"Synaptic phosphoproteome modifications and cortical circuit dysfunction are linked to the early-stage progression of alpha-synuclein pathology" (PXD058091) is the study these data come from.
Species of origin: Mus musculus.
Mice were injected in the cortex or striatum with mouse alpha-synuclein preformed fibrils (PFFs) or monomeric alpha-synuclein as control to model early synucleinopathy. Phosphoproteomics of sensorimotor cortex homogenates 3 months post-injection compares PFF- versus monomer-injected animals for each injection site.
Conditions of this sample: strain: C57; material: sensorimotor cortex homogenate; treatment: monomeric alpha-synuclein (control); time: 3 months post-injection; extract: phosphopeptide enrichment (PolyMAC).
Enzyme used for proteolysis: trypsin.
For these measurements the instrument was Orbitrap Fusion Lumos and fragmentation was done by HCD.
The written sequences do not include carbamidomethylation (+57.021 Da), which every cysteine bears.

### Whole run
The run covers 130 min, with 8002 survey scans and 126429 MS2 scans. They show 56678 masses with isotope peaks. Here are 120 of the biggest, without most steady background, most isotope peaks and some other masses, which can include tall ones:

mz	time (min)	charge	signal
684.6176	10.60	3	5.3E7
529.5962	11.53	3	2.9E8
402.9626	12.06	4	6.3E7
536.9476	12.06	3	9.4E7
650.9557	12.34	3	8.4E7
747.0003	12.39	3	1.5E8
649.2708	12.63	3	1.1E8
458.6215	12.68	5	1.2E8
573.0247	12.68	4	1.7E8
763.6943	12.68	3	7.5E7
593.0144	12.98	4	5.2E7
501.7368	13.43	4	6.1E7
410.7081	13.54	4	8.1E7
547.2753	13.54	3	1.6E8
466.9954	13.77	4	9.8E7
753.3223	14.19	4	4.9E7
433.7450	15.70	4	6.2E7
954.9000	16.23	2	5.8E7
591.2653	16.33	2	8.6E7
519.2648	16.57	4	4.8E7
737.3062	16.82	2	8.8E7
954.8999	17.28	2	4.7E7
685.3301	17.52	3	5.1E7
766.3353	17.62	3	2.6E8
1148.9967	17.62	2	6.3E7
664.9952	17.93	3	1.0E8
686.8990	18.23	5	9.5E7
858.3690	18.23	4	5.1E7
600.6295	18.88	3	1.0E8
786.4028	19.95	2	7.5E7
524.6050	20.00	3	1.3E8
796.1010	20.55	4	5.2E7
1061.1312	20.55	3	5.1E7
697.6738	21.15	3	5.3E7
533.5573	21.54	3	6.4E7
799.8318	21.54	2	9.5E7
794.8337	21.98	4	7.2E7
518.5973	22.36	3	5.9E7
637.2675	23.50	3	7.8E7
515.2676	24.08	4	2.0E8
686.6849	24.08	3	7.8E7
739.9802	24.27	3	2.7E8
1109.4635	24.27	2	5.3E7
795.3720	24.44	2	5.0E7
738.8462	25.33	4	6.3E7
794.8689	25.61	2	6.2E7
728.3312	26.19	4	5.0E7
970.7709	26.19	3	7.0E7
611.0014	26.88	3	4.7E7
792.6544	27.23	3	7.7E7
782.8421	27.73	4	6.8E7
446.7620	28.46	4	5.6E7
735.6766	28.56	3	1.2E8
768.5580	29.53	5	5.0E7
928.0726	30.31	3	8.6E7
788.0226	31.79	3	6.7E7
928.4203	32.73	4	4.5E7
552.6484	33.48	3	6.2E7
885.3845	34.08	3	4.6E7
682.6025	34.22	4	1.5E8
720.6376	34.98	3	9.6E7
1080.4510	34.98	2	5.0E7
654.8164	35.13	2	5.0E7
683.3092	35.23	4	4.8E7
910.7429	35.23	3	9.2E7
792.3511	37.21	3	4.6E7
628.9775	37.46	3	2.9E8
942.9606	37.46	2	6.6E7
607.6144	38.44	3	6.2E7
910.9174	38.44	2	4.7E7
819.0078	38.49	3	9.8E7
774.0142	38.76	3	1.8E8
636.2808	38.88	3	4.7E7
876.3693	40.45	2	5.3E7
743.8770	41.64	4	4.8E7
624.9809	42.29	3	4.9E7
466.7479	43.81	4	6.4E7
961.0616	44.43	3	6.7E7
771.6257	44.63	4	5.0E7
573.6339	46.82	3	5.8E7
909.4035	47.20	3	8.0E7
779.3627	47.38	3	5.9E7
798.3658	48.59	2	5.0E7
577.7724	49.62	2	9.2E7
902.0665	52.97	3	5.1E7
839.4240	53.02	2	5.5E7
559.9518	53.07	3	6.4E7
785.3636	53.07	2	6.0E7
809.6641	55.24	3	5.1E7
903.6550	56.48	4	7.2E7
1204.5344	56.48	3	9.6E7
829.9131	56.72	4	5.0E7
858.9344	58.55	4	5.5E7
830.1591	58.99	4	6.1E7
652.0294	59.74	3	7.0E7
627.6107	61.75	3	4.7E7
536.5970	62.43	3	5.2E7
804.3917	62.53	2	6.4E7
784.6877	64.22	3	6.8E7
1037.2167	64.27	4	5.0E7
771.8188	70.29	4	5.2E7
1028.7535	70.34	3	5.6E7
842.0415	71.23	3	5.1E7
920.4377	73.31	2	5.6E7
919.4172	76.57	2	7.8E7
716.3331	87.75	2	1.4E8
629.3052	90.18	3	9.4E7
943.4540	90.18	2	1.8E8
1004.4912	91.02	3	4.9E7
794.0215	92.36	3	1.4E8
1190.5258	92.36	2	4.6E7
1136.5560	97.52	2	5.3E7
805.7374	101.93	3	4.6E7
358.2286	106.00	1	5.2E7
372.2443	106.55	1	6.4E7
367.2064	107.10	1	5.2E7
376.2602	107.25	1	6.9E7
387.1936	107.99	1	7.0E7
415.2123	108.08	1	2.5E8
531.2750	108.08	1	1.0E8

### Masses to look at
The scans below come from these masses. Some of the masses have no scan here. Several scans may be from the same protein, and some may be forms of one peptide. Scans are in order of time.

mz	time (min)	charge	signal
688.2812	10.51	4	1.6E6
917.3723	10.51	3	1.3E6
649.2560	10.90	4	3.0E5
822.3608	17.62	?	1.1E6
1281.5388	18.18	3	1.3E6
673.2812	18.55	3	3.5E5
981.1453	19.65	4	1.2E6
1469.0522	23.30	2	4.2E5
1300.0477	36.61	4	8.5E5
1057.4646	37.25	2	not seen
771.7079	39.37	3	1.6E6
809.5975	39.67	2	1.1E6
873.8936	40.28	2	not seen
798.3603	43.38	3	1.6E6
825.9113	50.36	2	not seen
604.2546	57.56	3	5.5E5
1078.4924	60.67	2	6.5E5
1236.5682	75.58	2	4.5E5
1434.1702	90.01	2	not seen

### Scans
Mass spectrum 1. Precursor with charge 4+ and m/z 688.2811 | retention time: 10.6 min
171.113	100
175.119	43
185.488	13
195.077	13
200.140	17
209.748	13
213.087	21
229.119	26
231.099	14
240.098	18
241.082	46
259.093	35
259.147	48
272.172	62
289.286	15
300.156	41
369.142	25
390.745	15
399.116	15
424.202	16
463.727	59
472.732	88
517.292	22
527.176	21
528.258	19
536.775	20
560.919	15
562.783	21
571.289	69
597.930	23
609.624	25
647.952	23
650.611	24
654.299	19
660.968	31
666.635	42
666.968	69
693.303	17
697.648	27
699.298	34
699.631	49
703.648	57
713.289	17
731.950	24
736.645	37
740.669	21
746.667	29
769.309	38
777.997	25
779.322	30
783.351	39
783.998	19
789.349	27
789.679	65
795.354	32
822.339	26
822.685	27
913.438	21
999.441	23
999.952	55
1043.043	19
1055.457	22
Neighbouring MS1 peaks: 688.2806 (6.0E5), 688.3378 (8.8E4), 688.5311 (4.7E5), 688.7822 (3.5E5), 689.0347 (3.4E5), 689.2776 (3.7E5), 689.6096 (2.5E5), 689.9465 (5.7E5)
Rank 1: AVEEQGDDQDS(ph)EKS(ph)KPAGSDGERR
Probability: 85%
Ion assignments:
171.113	100	b2
175.119	43	y1
185.488	13	none
195.077	13	none
200.140	17	none
209.748	13	none
213.087	21	none
229.119	26	none
231.099	14	none
240.098	18	none
241.082	46	none
259.093	35	none
259.147	48	y4(2+)
272.172	62	none
289.286	15	none
300.156	41	b3
369.142	25	none
390.745	15	none
399.116	15	none
424.202	16	y8(2+)
463.727	59	y9-18(2+)
472.732	88	y9(2+)
517.292	22	y4
527.176	21	none
528.258	19	y10-17(2+)
536.775	20	y10(2+)
560.919	15	none
562.783	21	none
571.289	69	y11-98(2+)
597.930	23	none
609.624	25	none
647.952	23	none
650.611	24	none
654.299	19	none
660.968	31	none
666.635	42	none
666.968	69	none
693.303	17	none
697.648	27	none
699.298	34	none
699.631	49	none
703.648	57	none
713.289	17	none
731.950	24	y19(3+)
736.645	37	none
740.669	21	none
746.667	29	none
769.309	38	none
777.997	25	none
779.322	30	none
783.351	39	y14-98(2+)
783.998	19	none
789.349	27	none
789.679	65	none
795.354	32	none
822.339	26	none
822.685	27	none
913.438	21	none
999.441	23	none
999.952	55	none
1043.043	19	none
1055.457	22	none

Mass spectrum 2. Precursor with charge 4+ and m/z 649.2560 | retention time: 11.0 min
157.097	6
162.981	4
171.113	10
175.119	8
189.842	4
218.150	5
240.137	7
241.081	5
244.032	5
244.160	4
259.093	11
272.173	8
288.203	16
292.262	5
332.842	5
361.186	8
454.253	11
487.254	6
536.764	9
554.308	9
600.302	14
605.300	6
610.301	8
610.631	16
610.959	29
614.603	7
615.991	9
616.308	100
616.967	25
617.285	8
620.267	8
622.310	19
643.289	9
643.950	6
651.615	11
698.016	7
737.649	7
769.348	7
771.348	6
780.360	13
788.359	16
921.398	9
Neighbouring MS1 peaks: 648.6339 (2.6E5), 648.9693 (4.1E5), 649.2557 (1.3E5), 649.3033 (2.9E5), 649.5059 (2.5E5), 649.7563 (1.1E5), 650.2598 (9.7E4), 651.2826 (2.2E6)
Against scan 1, this peptide measures about 156.10 Da lighter. Recurring here: scan 1's b2 and y1. Shifted by that mass: scan 1's y4 to 361.19 (y3 here).
Rank 1: AVEEQGDDQDS(ph)EKS(ph)KPAGSDGER
Probability: 60%
Ion assignments:
157.097	6	none
162.981	4	none
171.113	10	b2
175.119	8	y1
189.842	4	none
218.150	5	none
240.137	7	none
241.081	5	none
244.032	5	none
244.160	4	none
259.093	11	none
272.173	8	none
288.203	16	none
292.262	5	none
332.842	5	none
361.186	8	y3
454.253	11	none
487.254	6	none
536.764	9	none
554.308	9	none
600.302	14	none
605.300	6	none
610.301	8	none
610.631	16	none
610.959	29	none
614.603	7	none
615.991	9	none
616.308	100	none
616.967	25	none
617.285	8	none
620.267	8	y6
622.310	19	none
643.289	9	none
643.950	6	none
651.615	11	none
698.016	7	none
737.649	7	none
769.348	7	none
771.348	6	none
780.360	13	none
788.359	16	y8
921.398	9	none

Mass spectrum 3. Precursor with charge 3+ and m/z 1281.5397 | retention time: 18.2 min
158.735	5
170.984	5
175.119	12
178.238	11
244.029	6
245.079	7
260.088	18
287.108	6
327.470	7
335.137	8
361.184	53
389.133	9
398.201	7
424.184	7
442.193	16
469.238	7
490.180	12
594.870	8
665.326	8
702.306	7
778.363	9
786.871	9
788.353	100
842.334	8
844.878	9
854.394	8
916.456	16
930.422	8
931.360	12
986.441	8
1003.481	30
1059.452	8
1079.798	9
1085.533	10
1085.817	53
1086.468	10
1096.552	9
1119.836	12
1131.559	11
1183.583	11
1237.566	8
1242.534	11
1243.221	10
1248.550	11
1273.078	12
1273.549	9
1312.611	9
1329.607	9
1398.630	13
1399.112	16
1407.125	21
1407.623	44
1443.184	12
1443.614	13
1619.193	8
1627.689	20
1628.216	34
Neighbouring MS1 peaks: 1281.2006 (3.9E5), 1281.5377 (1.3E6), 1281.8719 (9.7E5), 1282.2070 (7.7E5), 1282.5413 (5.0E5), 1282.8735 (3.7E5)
Rank 1: SGDETPGSEAPGDKAVEEQGDDQ(deam)DS(ph)EKSKPAGSDGER
Probability: 35%
Close rivals: SGDETPGSEAPGDKAVEEQ(deam)GDDQDS(ph)EKSKPAGSDGER (confidence 30%); SGDETPGSEAPGDKAVEEQGDDQDS(ph)EKSKPAGSDGER selected as M+1 (confidence 25%)
Ion assignments, assuming the first:
158.735	5	none
170.984	5	none
175.119	12	y1
178.238	11	none
244.029	6	none
245.079	7	internal DE
260.088	18	b3
287.108	6	none
327.470	7	none
335.137	8	none
361.184	53	y3
389.133	9	b4
398.201	7	internal PGDK
424.184	7	none
442.193	16	internal PGSEA
469.238	7	internal PGDKA
490.180	12	b5
594.870	8	none
665.326	8	y13-98(2+)
702.306	7	none
778.363	9	none
786.871	9	none
788.353	100	y8
842.334	8	none
844.878	9	y16-98(2+)
854.394	8	none
916.456	16	y9
930.422	8	none
931.360	12	b10
986.441	8	y10-17
1003.481	30	y10
1059.452	8	y20-98(2+)
1079.798	9	none
1085.533	10	none
1085.817	53	none
1086.468	10	b22(2+)
1096.552	9	none
1119.836	12	none
1131.559	11	y11
1183.583	11	none
1237.566	8	none
1242.534	11	none
1243.221	10	none
1248.550	11	none
1273.078	12	y24-98(2+)
1273.549	9	none
1312.611	9	none
1329.607	9	none
1398.630	13	none
1399.112	16	none
1407.125	21	none
1407.623	44	y27-98(2+)
1443.184	12	none
1443.614	13	none
1619.193	8	none
1627.689	20	b17
1628.216	34	y32-98(2+)

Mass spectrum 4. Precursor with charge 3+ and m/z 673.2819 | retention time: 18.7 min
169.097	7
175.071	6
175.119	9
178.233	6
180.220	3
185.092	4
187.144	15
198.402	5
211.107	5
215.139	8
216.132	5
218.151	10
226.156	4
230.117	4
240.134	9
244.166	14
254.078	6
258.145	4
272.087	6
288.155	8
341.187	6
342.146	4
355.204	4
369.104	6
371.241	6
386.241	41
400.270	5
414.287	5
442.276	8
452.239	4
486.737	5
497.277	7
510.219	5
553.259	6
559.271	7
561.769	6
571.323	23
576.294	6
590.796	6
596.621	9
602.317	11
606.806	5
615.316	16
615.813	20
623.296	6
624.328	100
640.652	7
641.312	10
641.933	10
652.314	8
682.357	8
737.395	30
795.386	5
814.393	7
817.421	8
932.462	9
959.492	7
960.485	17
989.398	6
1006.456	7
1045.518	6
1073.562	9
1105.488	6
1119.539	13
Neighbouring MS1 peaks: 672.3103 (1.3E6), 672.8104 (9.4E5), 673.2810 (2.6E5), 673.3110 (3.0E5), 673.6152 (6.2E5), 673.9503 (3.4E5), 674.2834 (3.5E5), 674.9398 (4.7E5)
Rank 1: TLRAPS(ph)ES(ph)SDDQGQPAAK
Probability: 35%
Close rivals: TLRAPS(ph)ESS(ph)DDQGQPAAK (confidence 35%); TLRAPSES(ph)S(ph)DDQGQPAAK (confidence 20%)
Ion assignments, assuming the first:
169.097	7	none
175.071	6	none
175.119	9	none
178.233	6	none
180.220	3	none
185.092	4	none
187.144	15	a2
198.402	5	none
211.107	5	none
215.139	8	b2
216.132	5	none
218.151	10	y2
226.156	4	none
230.117	4	none
240.134	9	internal PAA
244.166	14	none
254.078	6	none
258.145	4	none
272.087	6	none
288.155	8	none
341.187	6	none
342.146	4	none
355.204	4	none
369.104	6	none
371.241	6	b3
386.241	41	y4
400.270	5	none
414.287	5	none
442.276	8	b4
452.239	4	none
486.737	5	none
497.277	7	y5-17
510.219	5	none
553.259	6	none
559.271	7	none
561.769	6	none
571.323	23	y6
576.294	6	none
590.796	6	none
596.621	9	none
602.317	11	none
606.806	5	none
615.316	16	none
615.813	20	none
623.296	6	none
624.328	100	none
640.652	7	none
641.312	10	none
641.933	10	none
652.314	8	none
682.357	8	y7-17
737.395	30	b7-98
795.386	5	none
814.393	7	none
817.421	8	none
932.462	9	none
959.492	7	none
960.485	17	none
989.398	6	none
1006.456	7	none
1045.518	6	none
1073.562	9	none
1105.488	6	none
1119.539	13	none

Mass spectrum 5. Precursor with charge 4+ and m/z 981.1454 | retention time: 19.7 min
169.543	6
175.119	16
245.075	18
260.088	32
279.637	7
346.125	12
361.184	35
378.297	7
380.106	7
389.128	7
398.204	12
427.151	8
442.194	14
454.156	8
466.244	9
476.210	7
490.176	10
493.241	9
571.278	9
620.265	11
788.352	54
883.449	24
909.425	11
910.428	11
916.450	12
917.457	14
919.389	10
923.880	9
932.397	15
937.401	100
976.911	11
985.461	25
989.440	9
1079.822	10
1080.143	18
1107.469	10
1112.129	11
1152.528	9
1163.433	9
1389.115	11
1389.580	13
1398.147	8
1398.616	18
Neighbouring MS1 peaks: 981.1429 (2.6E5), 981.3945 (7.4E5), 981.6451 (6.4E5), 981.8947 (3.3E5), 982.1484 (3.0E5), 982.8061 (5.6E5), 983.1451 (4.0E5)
Rank 1: SGDETPGS(ph)EAPGDKAVEEQGDDQDSEKS(ph)KPAGSDGER
Probability: 55%
Close rivals: SGDETPGSEAPGDKAVEEQGDDQDS(ph)EKS(ph)KPAGSDGER (confidence 20%); SGDET(ph)PGSEAPGDKAVEEQGDDQDSEKS(ph)KPAGSDGER (confidence 5%)
Ion assignments, assuming the first:
169.543	6	none
175.119	16	y1
245.075	18	none
260.088	32	b3
279.637	7	none
346.125	12	internal DET
361.184	35	y3
378.297	7	none
380.106	7	none
389.128	7	b4
398.204	12	internal PGDK
427.151	8	none
442.194	14	none
454.156	8	none
466.244	9	none
476.210	7	y4
490.176	10	b5
493.241	9	y10-98(2+)
571.278	9	none
620.265	11	y6
788.352	54	y8
883.449	24	none
909.425	11	none
910.428	11	none
916.450	12	y9
917.457	14	none
919.389	10	none
923.880	9	none
932.397	15	none
937.401	100	none
976.911	11	none
985.461	25	y10-98
989.440	9	none
1079.822	10	none
1080.143	18	none
1107.469	10	none
1112.129	11	none
1152.528	9	none
1163.433	9	none
1389.115	11	none
1389.580	13	none
1398.147	8	none
1398.616	18	none

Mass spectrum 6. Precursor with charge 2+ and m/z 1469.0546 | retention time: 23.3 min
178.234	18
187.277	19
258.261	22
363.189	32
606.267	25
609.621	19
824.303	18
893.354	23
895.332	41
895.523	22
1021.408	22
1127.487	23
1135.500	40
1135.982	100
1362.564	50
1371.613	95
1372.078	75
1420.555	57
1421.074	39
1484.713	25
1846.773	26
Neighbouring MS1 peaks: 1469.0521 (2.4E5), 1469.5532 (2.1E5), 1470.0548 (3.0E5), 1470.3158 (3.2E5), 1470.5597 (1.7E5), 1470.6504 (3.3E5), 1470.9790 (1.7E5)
Rank 1: S(ph)GDETPGS(ph)EAPGDKAVEEQGDDQDSEK
Probability: 25%
Close rivals: SGDET(ph)PGS(ph)EAPGDKAVEEQGDDQDSEK (confidence 15%); S(ph)GDET(ph)PGSEAPGDKAVEEQGDDQDSEK (confidence 15%)
Ion assignments, assuming the first:
178.234	18	none
187.277	19	none
258.261	22	none
363.189	32	y3
606.267	25	y5
609.621	19	none
824.303	18	none
893.354	23	y8
895.332	41	none
895.523	22	none
1021.408	22	y9
1127.487	23	none
1135.500	40	y22-98(2+)
1135.982	100	none
1362.564	50	none
1371.613	95	none
1372.078	75	none
1420.555	57	none
1421.074	39	none
1484.713	25	none
1846.773	26	y17

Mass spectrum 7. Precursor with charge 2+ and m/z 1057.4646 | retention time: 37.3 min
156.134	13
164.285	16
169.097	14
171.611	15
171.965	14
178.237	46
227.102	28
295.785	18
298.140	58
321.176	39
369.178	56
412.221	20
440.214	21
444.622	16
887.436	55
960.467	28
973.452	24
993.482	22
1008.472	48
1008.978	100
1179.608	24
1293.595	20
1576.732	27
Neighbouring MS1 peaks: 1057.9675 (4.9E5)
Rank 1: APEAAVS(ph)DDGKSDDELLSSK
Probability: 75%
Close rivals: APEAAVSDDGKS(ph)DDELLSSK (confidence 15%)
Ion assignments, assuming the first:
156.134	13	none
164.285	16	none
169.097	14	b2
171.611	15	none
171.965	14	none
178.237	46	none
227.102	28	internal PE
295.785	18	none
298.140	58	b3
321.176	39	y3
369.178	56	b4
412.221	20	a5
440.214	21	b5
444.622	16	none
887.436	55	none
960.467	28	none
973.452	24	none
993.482	22	y9
1008.472	48	prec-98(2+)
1008.978	100	prec-98(2+) 13C
1179.608	24	none
1293.595	20	none
1576.732	27	y15-98

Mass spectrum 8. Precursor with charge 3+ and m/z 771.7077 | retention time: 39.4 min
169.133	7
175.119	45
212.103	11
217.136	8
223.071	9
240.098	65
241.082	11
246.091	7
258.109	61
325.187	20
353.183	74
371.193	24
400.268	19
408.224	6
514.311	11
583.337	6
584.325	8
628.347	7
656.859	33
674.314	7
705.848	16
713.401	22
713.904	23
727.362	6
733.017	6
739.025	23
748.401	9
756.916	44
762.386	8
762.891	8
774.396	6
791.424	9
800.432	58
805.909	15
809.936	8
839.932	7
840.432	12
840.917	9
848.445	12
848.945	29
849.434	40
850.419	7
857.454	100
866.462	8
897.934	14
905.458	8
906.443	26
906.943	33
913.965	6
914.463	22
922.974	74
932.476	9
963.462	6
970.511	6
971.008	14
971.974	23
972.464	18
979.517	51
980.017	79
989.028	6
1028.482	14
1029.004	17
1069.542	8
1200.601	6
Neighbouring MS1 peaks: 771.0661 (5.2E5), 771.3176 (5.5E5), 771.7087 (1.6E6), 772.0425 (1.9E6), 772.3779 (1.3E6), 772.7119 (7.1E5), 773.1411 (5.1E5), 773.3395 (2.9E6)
Rank 1: EQLMNSSLGSGTASLRS(ph)NPKR
Probability: 55%
Close rivals: EQLMNSSLGS(ph)GTASLRSNPKR (confidence 20%); EQLMNSSLGSGTAS(ph)LRSNPKR (confidence 10%); EQLMNSSLGSGT(ph)ASLRSNPKR (confidence 5%)
Ion assignments, assuming the first:
169.133	7	none
175.119	45	y1
212.103	11	internal NP
217.136	8	none
223.071	9	none
240.098	65	b2-18
241.082	11	b2-17
246.091	7	internal MN
258.109	61	b2
325.187	20	none
353.183	74	b3-18
371.193	24	b3
400.268	19	y3
408.224	6	none
514.311	11	y4
583.337	6	y5-98
584.325	8	none
628.347	7	y12-98(2+)
656.859	33	y13-98(2+)
674.314	7	none
705.848	16	y13(2+)
713.401	22	y14-98(2+)
713.904	23	y14-98(2+) 13C
727.362	6	none
733.017	6	none
739.025	23	none
748.401	9	none
756.916	44	y15-98(2+)
762.386	8	y14(2+)
762.891	8	y14(2+) 13C
774.396	6	none
791.424	9	none
800.432	58	y16-98(2+)
805.909	15	y15(2+)
809.936	8	none
839.932	7	none
840.432	12	none
840.917	9	y16-17(2+)
848.445	12	none
848.945	29	none
849.434	40	none
850.419	7	none
857.454	100	y17-98(2+)
866.462	8	none
897.934	14	y17-17(2+)
905.458	8	none
906.443	26	y17(2+)
906.943	33	y17(2+) 13C
913.965	6	none
914.463	22	none
922.974	74	y18-98(2+)
932.476	9	y7-18
963.462	6	y18-17(2+)
970.511	6	none
971.008	14	none
971.974	23	y18(2+)
972.464	18	none
979.517	51	y19-98(2+)
980.017	79	y19-98(2+) 13C
989.028	6	none
1028.482	14	none
1029.004	17	none
1069.542	8	none
1200.601	6	none

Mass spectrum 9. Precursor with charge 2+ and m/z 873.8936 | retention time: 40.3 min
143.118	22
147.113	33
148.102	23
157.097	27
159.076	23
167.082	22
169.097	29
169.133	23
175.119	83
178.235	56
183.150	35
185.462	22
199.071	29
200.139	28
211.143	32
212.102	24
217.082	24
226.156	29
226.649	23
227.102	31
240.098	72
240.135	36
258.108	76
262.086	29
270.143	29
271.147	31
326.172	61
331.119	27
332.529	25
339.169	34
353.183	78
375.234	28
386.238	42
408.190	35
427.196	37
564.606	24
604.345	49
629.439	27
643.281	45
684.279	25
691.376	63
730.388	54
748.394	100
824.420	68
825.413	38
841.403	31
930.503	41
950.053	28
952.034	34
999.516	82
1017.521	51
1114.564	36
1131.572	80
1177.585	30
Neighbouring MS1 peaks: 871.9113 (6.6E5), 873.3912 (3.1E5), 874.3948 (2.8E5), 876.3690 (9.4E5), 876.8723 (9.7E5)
Rank 1: EQLM(ox)NSS(ph)LGSGTASLR
Probability: 95%
Ion assignments:
143.118	22	none
147.113	33	none
148.102	23	none
157.097	27	none
159.076	23	none
167.082	22	none
169.097	29	none
169.133	23	none
175.119	83	y1
178.235	56	none
183.150	35	none
185.462	22	none
199.071	29	none
200.139	28	none
211.143	32	none
212.102	24	none
217.082	24	none
226.156	29	none
226.649	23	none
227.102	31	none
240.098	72	b2-18
240.135	36	none
258.108	76	b2
262.086	29	none
270.143	29	none
271.147	31	none
326.172	61	none
331.119	27	none
332.529	25	none
339.169	34	none
353.183	78	b3-18
375.234	28	y3
386.238	42	none
408.190	35	none
427.196	37	none
564.606	24	none
604.345	49	y6
629.439	27	none
643.281	45	none
684.279	25	none
691.376	63	y7
730.388	54	y8-18
748.394	100	y8
824.420	68	none
825.413	38	none
841.403	31	none
930.503	41	y10-98
950.053	28	none
952.034	34	none
999.516	82	none
1017.521	51	none
1114.564	36	none
1131.572	80	y12-98
1177.585	30	none

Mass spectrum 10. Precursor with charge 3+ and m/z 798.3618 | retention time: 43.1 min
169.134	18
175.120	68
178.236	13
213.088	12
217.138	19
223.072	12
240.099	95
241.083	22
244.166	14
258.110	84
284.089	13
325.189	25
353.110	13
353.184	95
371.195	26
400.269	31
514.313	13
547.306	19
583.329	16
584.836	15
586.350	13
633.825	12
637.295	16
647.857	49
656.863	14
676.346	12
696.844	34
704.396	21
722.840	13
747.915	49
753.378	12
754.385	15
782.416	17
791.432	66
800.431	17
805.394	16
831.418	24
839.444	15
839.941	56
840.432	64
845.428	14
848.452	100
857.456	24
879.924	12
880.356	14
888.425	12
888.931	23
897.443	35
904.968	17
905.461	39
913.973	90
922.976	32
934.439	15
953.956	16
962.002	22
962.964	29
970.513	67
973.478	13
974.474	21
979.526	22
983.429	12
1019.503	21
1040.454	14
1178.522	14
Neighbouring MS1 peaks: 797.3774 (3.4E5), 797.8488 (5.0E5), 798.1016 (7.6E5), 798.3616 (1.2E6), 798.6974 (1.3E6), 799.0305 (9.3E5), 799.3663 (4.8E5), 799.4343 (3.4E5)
Rank 1: EQLMNSSLGS(ph)GTASLRS(ph)NPKR
Probability: 55%
Close rivals: EQLMNSS(ph)LGSGTASLRS(ph)NPKR (confidence 10%); EQLMNS(ph)SLGSGTASLRS(ph)NPKR (confidence 10%); EQLMNSSLGS(ph)GT(ph)ASLRSNPKR (confidence 5%)
Ion assignments, assuming the first:
169.134	18	none
175.120	68	y1
178.236	13	none
213.088	12	none
217.138	19	none
223.072	12	none
240.099	95	b2-18
241.083	22	b2-17
244.166	14	none
258.110	84	b2
284.089	13	none
325.189	25	none
353.110	13	none
353.184	95	b3-18
371.195	26	b3
400.269	31	y3
514.313	13	y4
547.306	19	none
583.329	16	y5-98
584.836	15	y11-98(2+)
586.350	13	none
633.825	12	y11(2+)
637.295	16	none
647.857	49	none
656.863	14	none
676.346	12	none
696.844	34	y13-98(2+)
704.396	21	none
722.840	13	none
747.915	49	none
753.378	12	none
754.385	15	none
782.416	17	none
791.432	66	none
800.431	17	none
805.394	16	none
831.418	24	none
839.444	15	none
839.941	56	none
840.432	64	none
845.428	14	none
848.452	100	none
857.456	24	none
879.924	12	none
880.356	14	none
888.425	12	none
888.931	23	none
897.443	35	y17-98(2+)
904.968	17	none
905.461	39	none
913.973	90	none
922.976	32	none
934.439	15	none
953.956	16	none
962.002	22	none
962.964	29	y18-98(2+)
970.513	67	none
973.478	13	none
974.474	21	none
979.526	22	none
983.429	12	none
1019.503	21	none
1040.454	14	none
1178.522	14	none

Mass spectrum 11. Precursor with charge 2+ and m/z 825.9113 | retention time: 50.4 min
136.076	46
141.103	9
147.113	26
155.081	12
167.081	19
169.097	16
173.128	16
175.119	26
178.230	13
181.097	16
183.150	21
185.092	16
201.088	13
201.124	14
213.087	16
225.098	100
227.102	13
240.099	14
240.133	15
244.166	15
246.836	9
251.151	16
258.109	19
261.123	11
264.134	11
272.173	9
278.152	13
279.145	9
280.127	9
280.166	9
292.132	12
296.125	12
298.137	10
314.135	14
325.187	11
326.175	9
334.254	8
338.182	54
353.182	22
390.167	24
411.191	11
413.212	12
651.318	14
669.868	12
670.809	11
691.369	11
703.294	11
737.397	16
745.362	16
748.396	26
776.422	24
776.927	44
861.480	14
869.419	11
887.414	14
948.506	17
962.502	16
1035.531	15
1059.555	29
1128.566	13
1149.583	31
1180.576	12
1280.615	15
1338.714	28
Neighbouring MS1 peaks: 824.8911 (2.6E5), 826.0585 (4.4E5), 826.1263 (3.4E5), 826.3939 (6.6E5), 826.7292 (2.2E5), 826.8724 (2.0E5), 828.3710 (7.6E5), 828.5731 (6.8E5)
Relative to scan 9, the neutral mass is about 95.96 Da lighter. Shared peaks include scan 9's b2, y1, y7 and y8.
Rank 1: EQLMNSSLGSGTASLR
Probability: 99%
Ion assignments:
136.076	46	none
141.103	9	none
147.113	26	none
155.081	12	none
167.081	19	none
169.097	16	none
173.128	16	none
175.119	26	y1
178.230	13	none
181.097	16	none
183.150	21	none
185.092	16	none
201.088	13	none
201.124	14	none
213.087	16	none
225.098	100	none
227.102	13	none
240.099	14	b2-18
240.133	15	none
244.166	15	none
246.836	9	none
251.151	16	none
258.109	19	b2
261.123	11	none
264.134	11	none
272.173	9	none
278.152	13	none
279.145	9	none
280.127	9	none
280.166	9	none
292.132	12	none
296.125	12	none
298.137	10	none
314.135	14	none
325.187	11	none
326.175	9	none
334.254	8	none
338.182	54	none
353.182	22	b3-18
390.167	24	none
411.191	11	none
413.212	12	none
651.318	14	none
669.868	12	none
670.809	11	none
691.369	11	y7
703.294	11	none
737.397	16	none
745.362	16	none
748.396	26	y8
776.422	24	none
776.927	44	none
861.480	14	y9
869.419	11	none
887.414	14	none
948.506	17	y10
962.502	16	none
1035.531	15	y11
1059.555	29	none
1128.566	13	none
1149.583	31	y12
1180.576	12	none
1280.615	15	y13
1338.714	28	none

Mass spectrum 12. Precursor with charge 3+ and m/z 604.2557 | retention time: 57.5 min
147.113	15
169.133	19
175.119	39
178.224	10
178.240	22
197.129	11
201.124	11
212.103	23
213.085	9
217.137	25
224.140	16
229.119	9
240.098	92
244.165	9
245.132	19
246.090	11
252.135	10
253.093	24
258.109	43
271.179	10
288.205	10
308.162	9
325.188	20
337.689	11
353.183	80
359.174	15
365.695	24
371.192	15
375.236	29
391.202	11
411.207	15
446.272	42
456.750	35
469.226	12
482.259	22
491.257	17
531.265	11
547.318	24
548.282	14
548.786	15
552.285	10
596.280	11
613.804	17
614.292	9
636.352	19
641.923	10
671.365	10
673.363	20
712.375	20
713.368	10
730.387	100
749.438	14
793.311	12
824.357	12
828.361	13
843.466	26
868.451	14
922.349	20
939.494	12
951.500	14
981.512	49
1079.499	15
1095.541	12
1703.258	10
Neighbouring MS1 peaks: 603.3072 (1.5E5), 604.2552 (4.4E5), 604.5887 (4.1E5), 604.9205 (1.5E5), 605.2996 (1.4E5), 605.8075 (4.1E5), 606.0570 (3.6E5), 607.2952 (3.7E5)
Compared with scan 9, the neutral mass is about 63.97 Da heavier. The peaks in common include that scan's b2, y1 and y3.
Rank 1: EQLMNS(ph)SLGS(ph)GTASLR
Probability: 55%
Close rivals: EQLMNSS(ph)LGS(ph)GTASLR (confidence 40%)
Ion assignments, assuming the first:
147.113	15	none
169.133	19	none
175.119	39	y1
178.224	10	none
178.240	22	none
197.129	11	none
201.124	11	internal SL
212.103	23	none
213.085	9	none
217.137	25	internal LM-28
224.140	16	none
229.119	9	none
240.098	92	b2-18
244.165	9	none
245.132	19	internal LM
246.090	11	internal MN
252.135	10	none
253.093	24	none
258.109	43	b2
271.179	10	y2-17
288.205	10	y2
308.162	9	none
325.188	20	none
337.689	11	none
353.183	80	b3-18
359.174	15	internal LMN
365.695	24	y8-98(2+)
371.192	15	b3
375.236	29	y3
391.202	11	none
411.207	15	none
446.272	42	y4
456.750	35	none
469.226	12	none
482.259	22	none
491.257	17	none
531.265	11	none
547.318	24	y5
548.282	14	none
548.786	15	none
552.285	10	none
596.280	11	none
613.804	17	none
614.292	9	none
636.352	19	none
641.923	10	none
671.365	10	none
673.363	20	y7-98
712.375	20	none
713.368	10	none
730.387	100	y8-98
749.438	14	none
793.311	12	none
824.357	12	none
828.361	13	y8
843.466	26	y9-98
868.451	14	none
922.349	20	none
939.494	12	none
951.500	14	none
981.512	49	none
1079.499	15	none
1095.541	12	none
1703.258	10	none

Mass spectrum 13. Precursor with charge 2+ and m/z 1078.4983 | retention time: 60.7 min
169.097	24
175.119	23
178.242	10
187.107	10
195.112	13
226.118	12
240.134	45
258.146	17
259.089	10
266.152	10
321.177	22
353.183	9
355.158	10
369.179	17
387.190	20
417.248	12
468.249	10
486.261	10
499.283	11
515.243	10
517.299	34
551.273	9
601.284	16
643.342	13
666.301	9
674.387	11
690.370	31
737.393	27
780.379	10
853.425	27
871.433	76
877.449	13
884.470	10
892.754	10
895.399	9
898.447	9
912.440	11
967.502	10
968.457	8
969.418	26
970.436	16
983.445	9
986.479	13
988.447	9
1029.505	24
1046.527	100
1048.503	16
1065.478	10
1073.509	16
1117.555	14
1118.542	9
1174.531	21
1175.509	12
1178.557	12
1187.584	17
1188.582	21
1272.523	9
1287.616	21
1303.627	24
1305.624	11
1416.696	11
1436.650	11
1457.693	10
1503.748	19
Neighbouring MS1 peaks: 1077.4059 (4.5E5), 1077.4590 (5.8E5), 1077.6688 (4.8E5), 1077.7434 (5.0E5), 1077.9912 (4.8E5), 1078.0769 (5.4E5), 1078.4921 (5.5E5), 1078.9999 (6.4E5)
Rank 1: EKEVDGLLTSDPMGS(ph)PVSSK
Probability: 99%
Ion assignments:
169.097	24	internal VS-18
175.119	23	none
178.242	10	none
187.107	10	internal VS
195.112	13	none
226.118	12	none
240.134	45	b2-18
258.146	17	b2
259.089	10	none
266.152	10	none
321.177	22	y3
353.183	9	none
355.158	10	none
369.179	17	b3-18
387.190	20	b3
417.248	12	none
468.249	10	b4-18
486.261	10	b4
499.283	11	y5-18
515.243	10	none
517.299	34	y5
551.273	9	none
601.284	16	b5
643.342	13	y7-98
666.301	9	none
674.387	11	none
690.370	31	none
737.393	27	none
780.379	10	none
853.425	27	none
871.433	76	y9-98
877.449	13	none
884.470	10	b8
892.754	10	none
895.399	9	none
898.447	9	none
912.440	11	none
967.502	10	b9-18
968.457	8	none
969.418	26	y9
970.436	16	none
983.445	9	none
986.479	13	y10-98
988.447	9	none
1029.505	24	prec-98(2+)
1046.527	100	none
1048.503	16	none
1065.478	10	none
1073.509	16	y11-98
1117.555	14	none
1118.542	9	none
1174.531	21	y12-98
1175.509	12	none
1178.557	12	none
1187.584	17	b11
1188.582	21	b11 13C
1272.523	9	y12
1287.616	21	y13-98
1303.627	24	none
1305.624	11	none
1416.696	11	none
1436.650	11	none
1457.693	10	none
1503.748	19	none

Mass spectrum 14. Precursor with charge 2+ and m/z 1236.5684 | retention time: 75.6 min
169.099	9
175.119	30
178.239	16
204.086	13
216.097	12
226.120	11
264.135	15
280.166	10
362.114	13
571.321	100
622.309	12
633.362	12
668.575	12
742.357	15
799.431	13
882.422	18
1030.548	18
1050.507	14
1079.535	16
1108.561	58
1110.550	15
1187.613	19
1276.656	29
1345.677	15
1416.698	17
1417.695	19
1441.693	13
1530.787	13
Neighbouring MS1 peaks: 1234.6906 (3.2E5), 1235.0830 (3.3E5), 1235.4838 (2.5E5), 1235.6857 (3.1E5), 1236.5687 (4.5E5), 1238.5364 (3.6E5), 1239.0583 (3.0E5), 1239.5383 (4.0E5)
Rank 1: SQPPS(ph)PGLIAS(ph)PAPPDLDPEAVR selected as M+1
Probability: 90%
Ion assignments:
169.099	9	internal PA
175.119	30	y1
178.239	16	none
204.086	13	none
216.097	12	b2
226.120	11	internal QP
264.135	15	none
280.166	10	none
362.114	13	internal PPS(ph)
571.321	100	y5
622.309	12	none
633.362	12	none
668.575	12	none
742.357	15	none
799.431	13	y7
882.422	18	none
1030.548	18	none
1050.507	14	none
1079.535	16	y21-98(2+)
1108.561	58	y10
1110.550	15	none
1187.613	19	none
1276.656	29	y12
1345.677	15	y13-98
1416.698	17	y14-98
1417.695	19	y14-98 13C
1441.693	13	none
1530.787	13	none

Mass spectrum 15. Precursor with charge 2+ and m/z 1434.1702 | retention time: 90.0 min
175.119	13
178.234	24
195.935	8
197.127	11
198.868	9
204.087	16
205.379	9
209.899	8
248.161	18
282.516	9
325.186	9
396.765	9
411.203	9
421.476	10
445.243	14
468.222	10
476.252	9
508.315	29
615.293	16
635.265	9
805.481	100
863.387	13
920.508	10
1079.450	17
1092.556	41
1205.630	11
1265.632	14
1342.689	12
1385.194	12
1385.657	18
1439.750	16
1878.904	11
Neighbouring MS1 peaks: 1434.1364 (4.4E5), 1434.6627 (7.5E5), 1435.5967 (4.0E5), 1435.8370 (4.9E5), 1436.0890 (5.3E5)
Rank 1: GNS(ph)GLGFSIAGGTDNPHIGDDPSIFITK
Probability: 65%
Close rivals: GNSGLGFS(ph)IAGGTDNPHIGDDPSIFITK (confidence 15%); GNSGLGFSIAGGT(ph)DNPHIGDDPSIFITK (confidence 10%)
Ion assignments, assuming the first:
175.119	13	none
178.234	24	none
195.935	8	none
197.127	11	none
198.868	9	none
204.087	16	none
205.379	9	none
209.899	8	none
248.161	18	y2
282.516	9	none
325.186	9	none
396.765	9	none
411.203	9	none
421.476	10	none
445.243	14	internal PSIF
468.222	10	b6-98
476.252	9	none
508.315	29	y4
615.293	16	b7-98
635.265	9	none
805.481	100	y7
863.387	13	none
920.508	10	y8
1079.450	17	none
1092.556	41	y10
1205.630	11	y11
1265.632	14	none
1342.689	12	y12
1385.194	12	none
1385.657	18	none
1439.750	16	y13
1878.904	11	none

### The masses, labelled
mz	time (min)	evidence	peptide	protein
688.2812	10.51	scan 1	AVEEQGDDQDS(ph)EKS(ph)KPAGSDGERR	Hnrnpul2
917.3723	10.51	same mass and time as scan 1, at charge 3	AVEEQGDDQDS(ph)EKS(ph)KPAGSDGERR	Hnrnpul2
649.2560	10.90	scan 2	AVEEQGDDQDS(ph)EKS(ph)KPAGSDGER (uncertain)	Hnrnpul2, if the peptide is right
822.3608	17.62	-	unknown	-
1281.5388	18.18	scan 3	SGDETPGSEAPGDKAVEEQGDDQ(deam)DS(ph)EKSKPAGSDGER (uncertain)	Hnrnpul2
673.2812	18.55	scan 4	TLRAPS(ph)ES(ph)SDDQGQPAAK (site uncertain)	Igsf9b
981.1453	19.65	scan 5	SGDETPGS(ph)EAPGDKAVEEQGDDQDSEKS(ph)KPAGSDGER (site uncertain)	Hnrnpul2
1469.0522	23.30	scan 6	S(ph)GDETPGS(ph)EAPGDKAVEEQGDDQDSEK (only a guess)	Hnrnpul2, if the peptide is right
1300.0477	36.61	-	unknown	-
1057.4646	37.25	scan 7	APEAAVS(ph)DDGKSDDELLSSK (site uncertain)	Nav1
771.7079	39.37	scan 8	EQLMNSSLGSGTASLRS(ph)NPKR (site uncertain)	Dlg4
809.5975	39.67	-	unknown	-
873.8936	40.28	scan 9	EQLM(ox)NSS(ph)LGSGTASLR	Dlg4
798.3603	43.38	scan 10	EQLMNSSLGS(ph)GTASLRS(ph)NPKR (site uncertain)	Dlg4
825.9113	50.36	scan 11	EQLMNSSLGSGTASLR	Dlg4
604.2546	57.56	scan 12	EQLMNS(ph)SLGS(ph)GTASLR (site uncertain)	Dlg4
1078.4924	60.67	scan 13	EKEVDGLLTSDPMGS(ph)PVSSK	Atxn2l
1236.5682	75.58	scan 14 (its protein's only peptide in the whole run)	SQPPS(ph)PGLIAS(ph)PAPPDLDPEAVR selected as M+1	Crocc (rests on one peptide)
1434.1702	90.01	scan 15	GNS(ph)GLGFSIAGGTDNPHIGDDPSIFITK (site uncertain)	Dlg4

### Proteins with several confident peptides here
- Scans 1, 3 and 5: 2 peptides of Heterogeneous nuclear ribonucleoprotein U-like protein 2 (Hnrnpul2, Q00PI9). These scans cover residues 159-196 of its 745 residues. Scans 2 and 6 may belong here too.
- Scans 8, 9, 10, 11, 12 and 15: 3 peptides of Disks large homolog 4 (Dlg4, Q62108). These scans cover residues 71-98 and 409-429 of its 724 residues.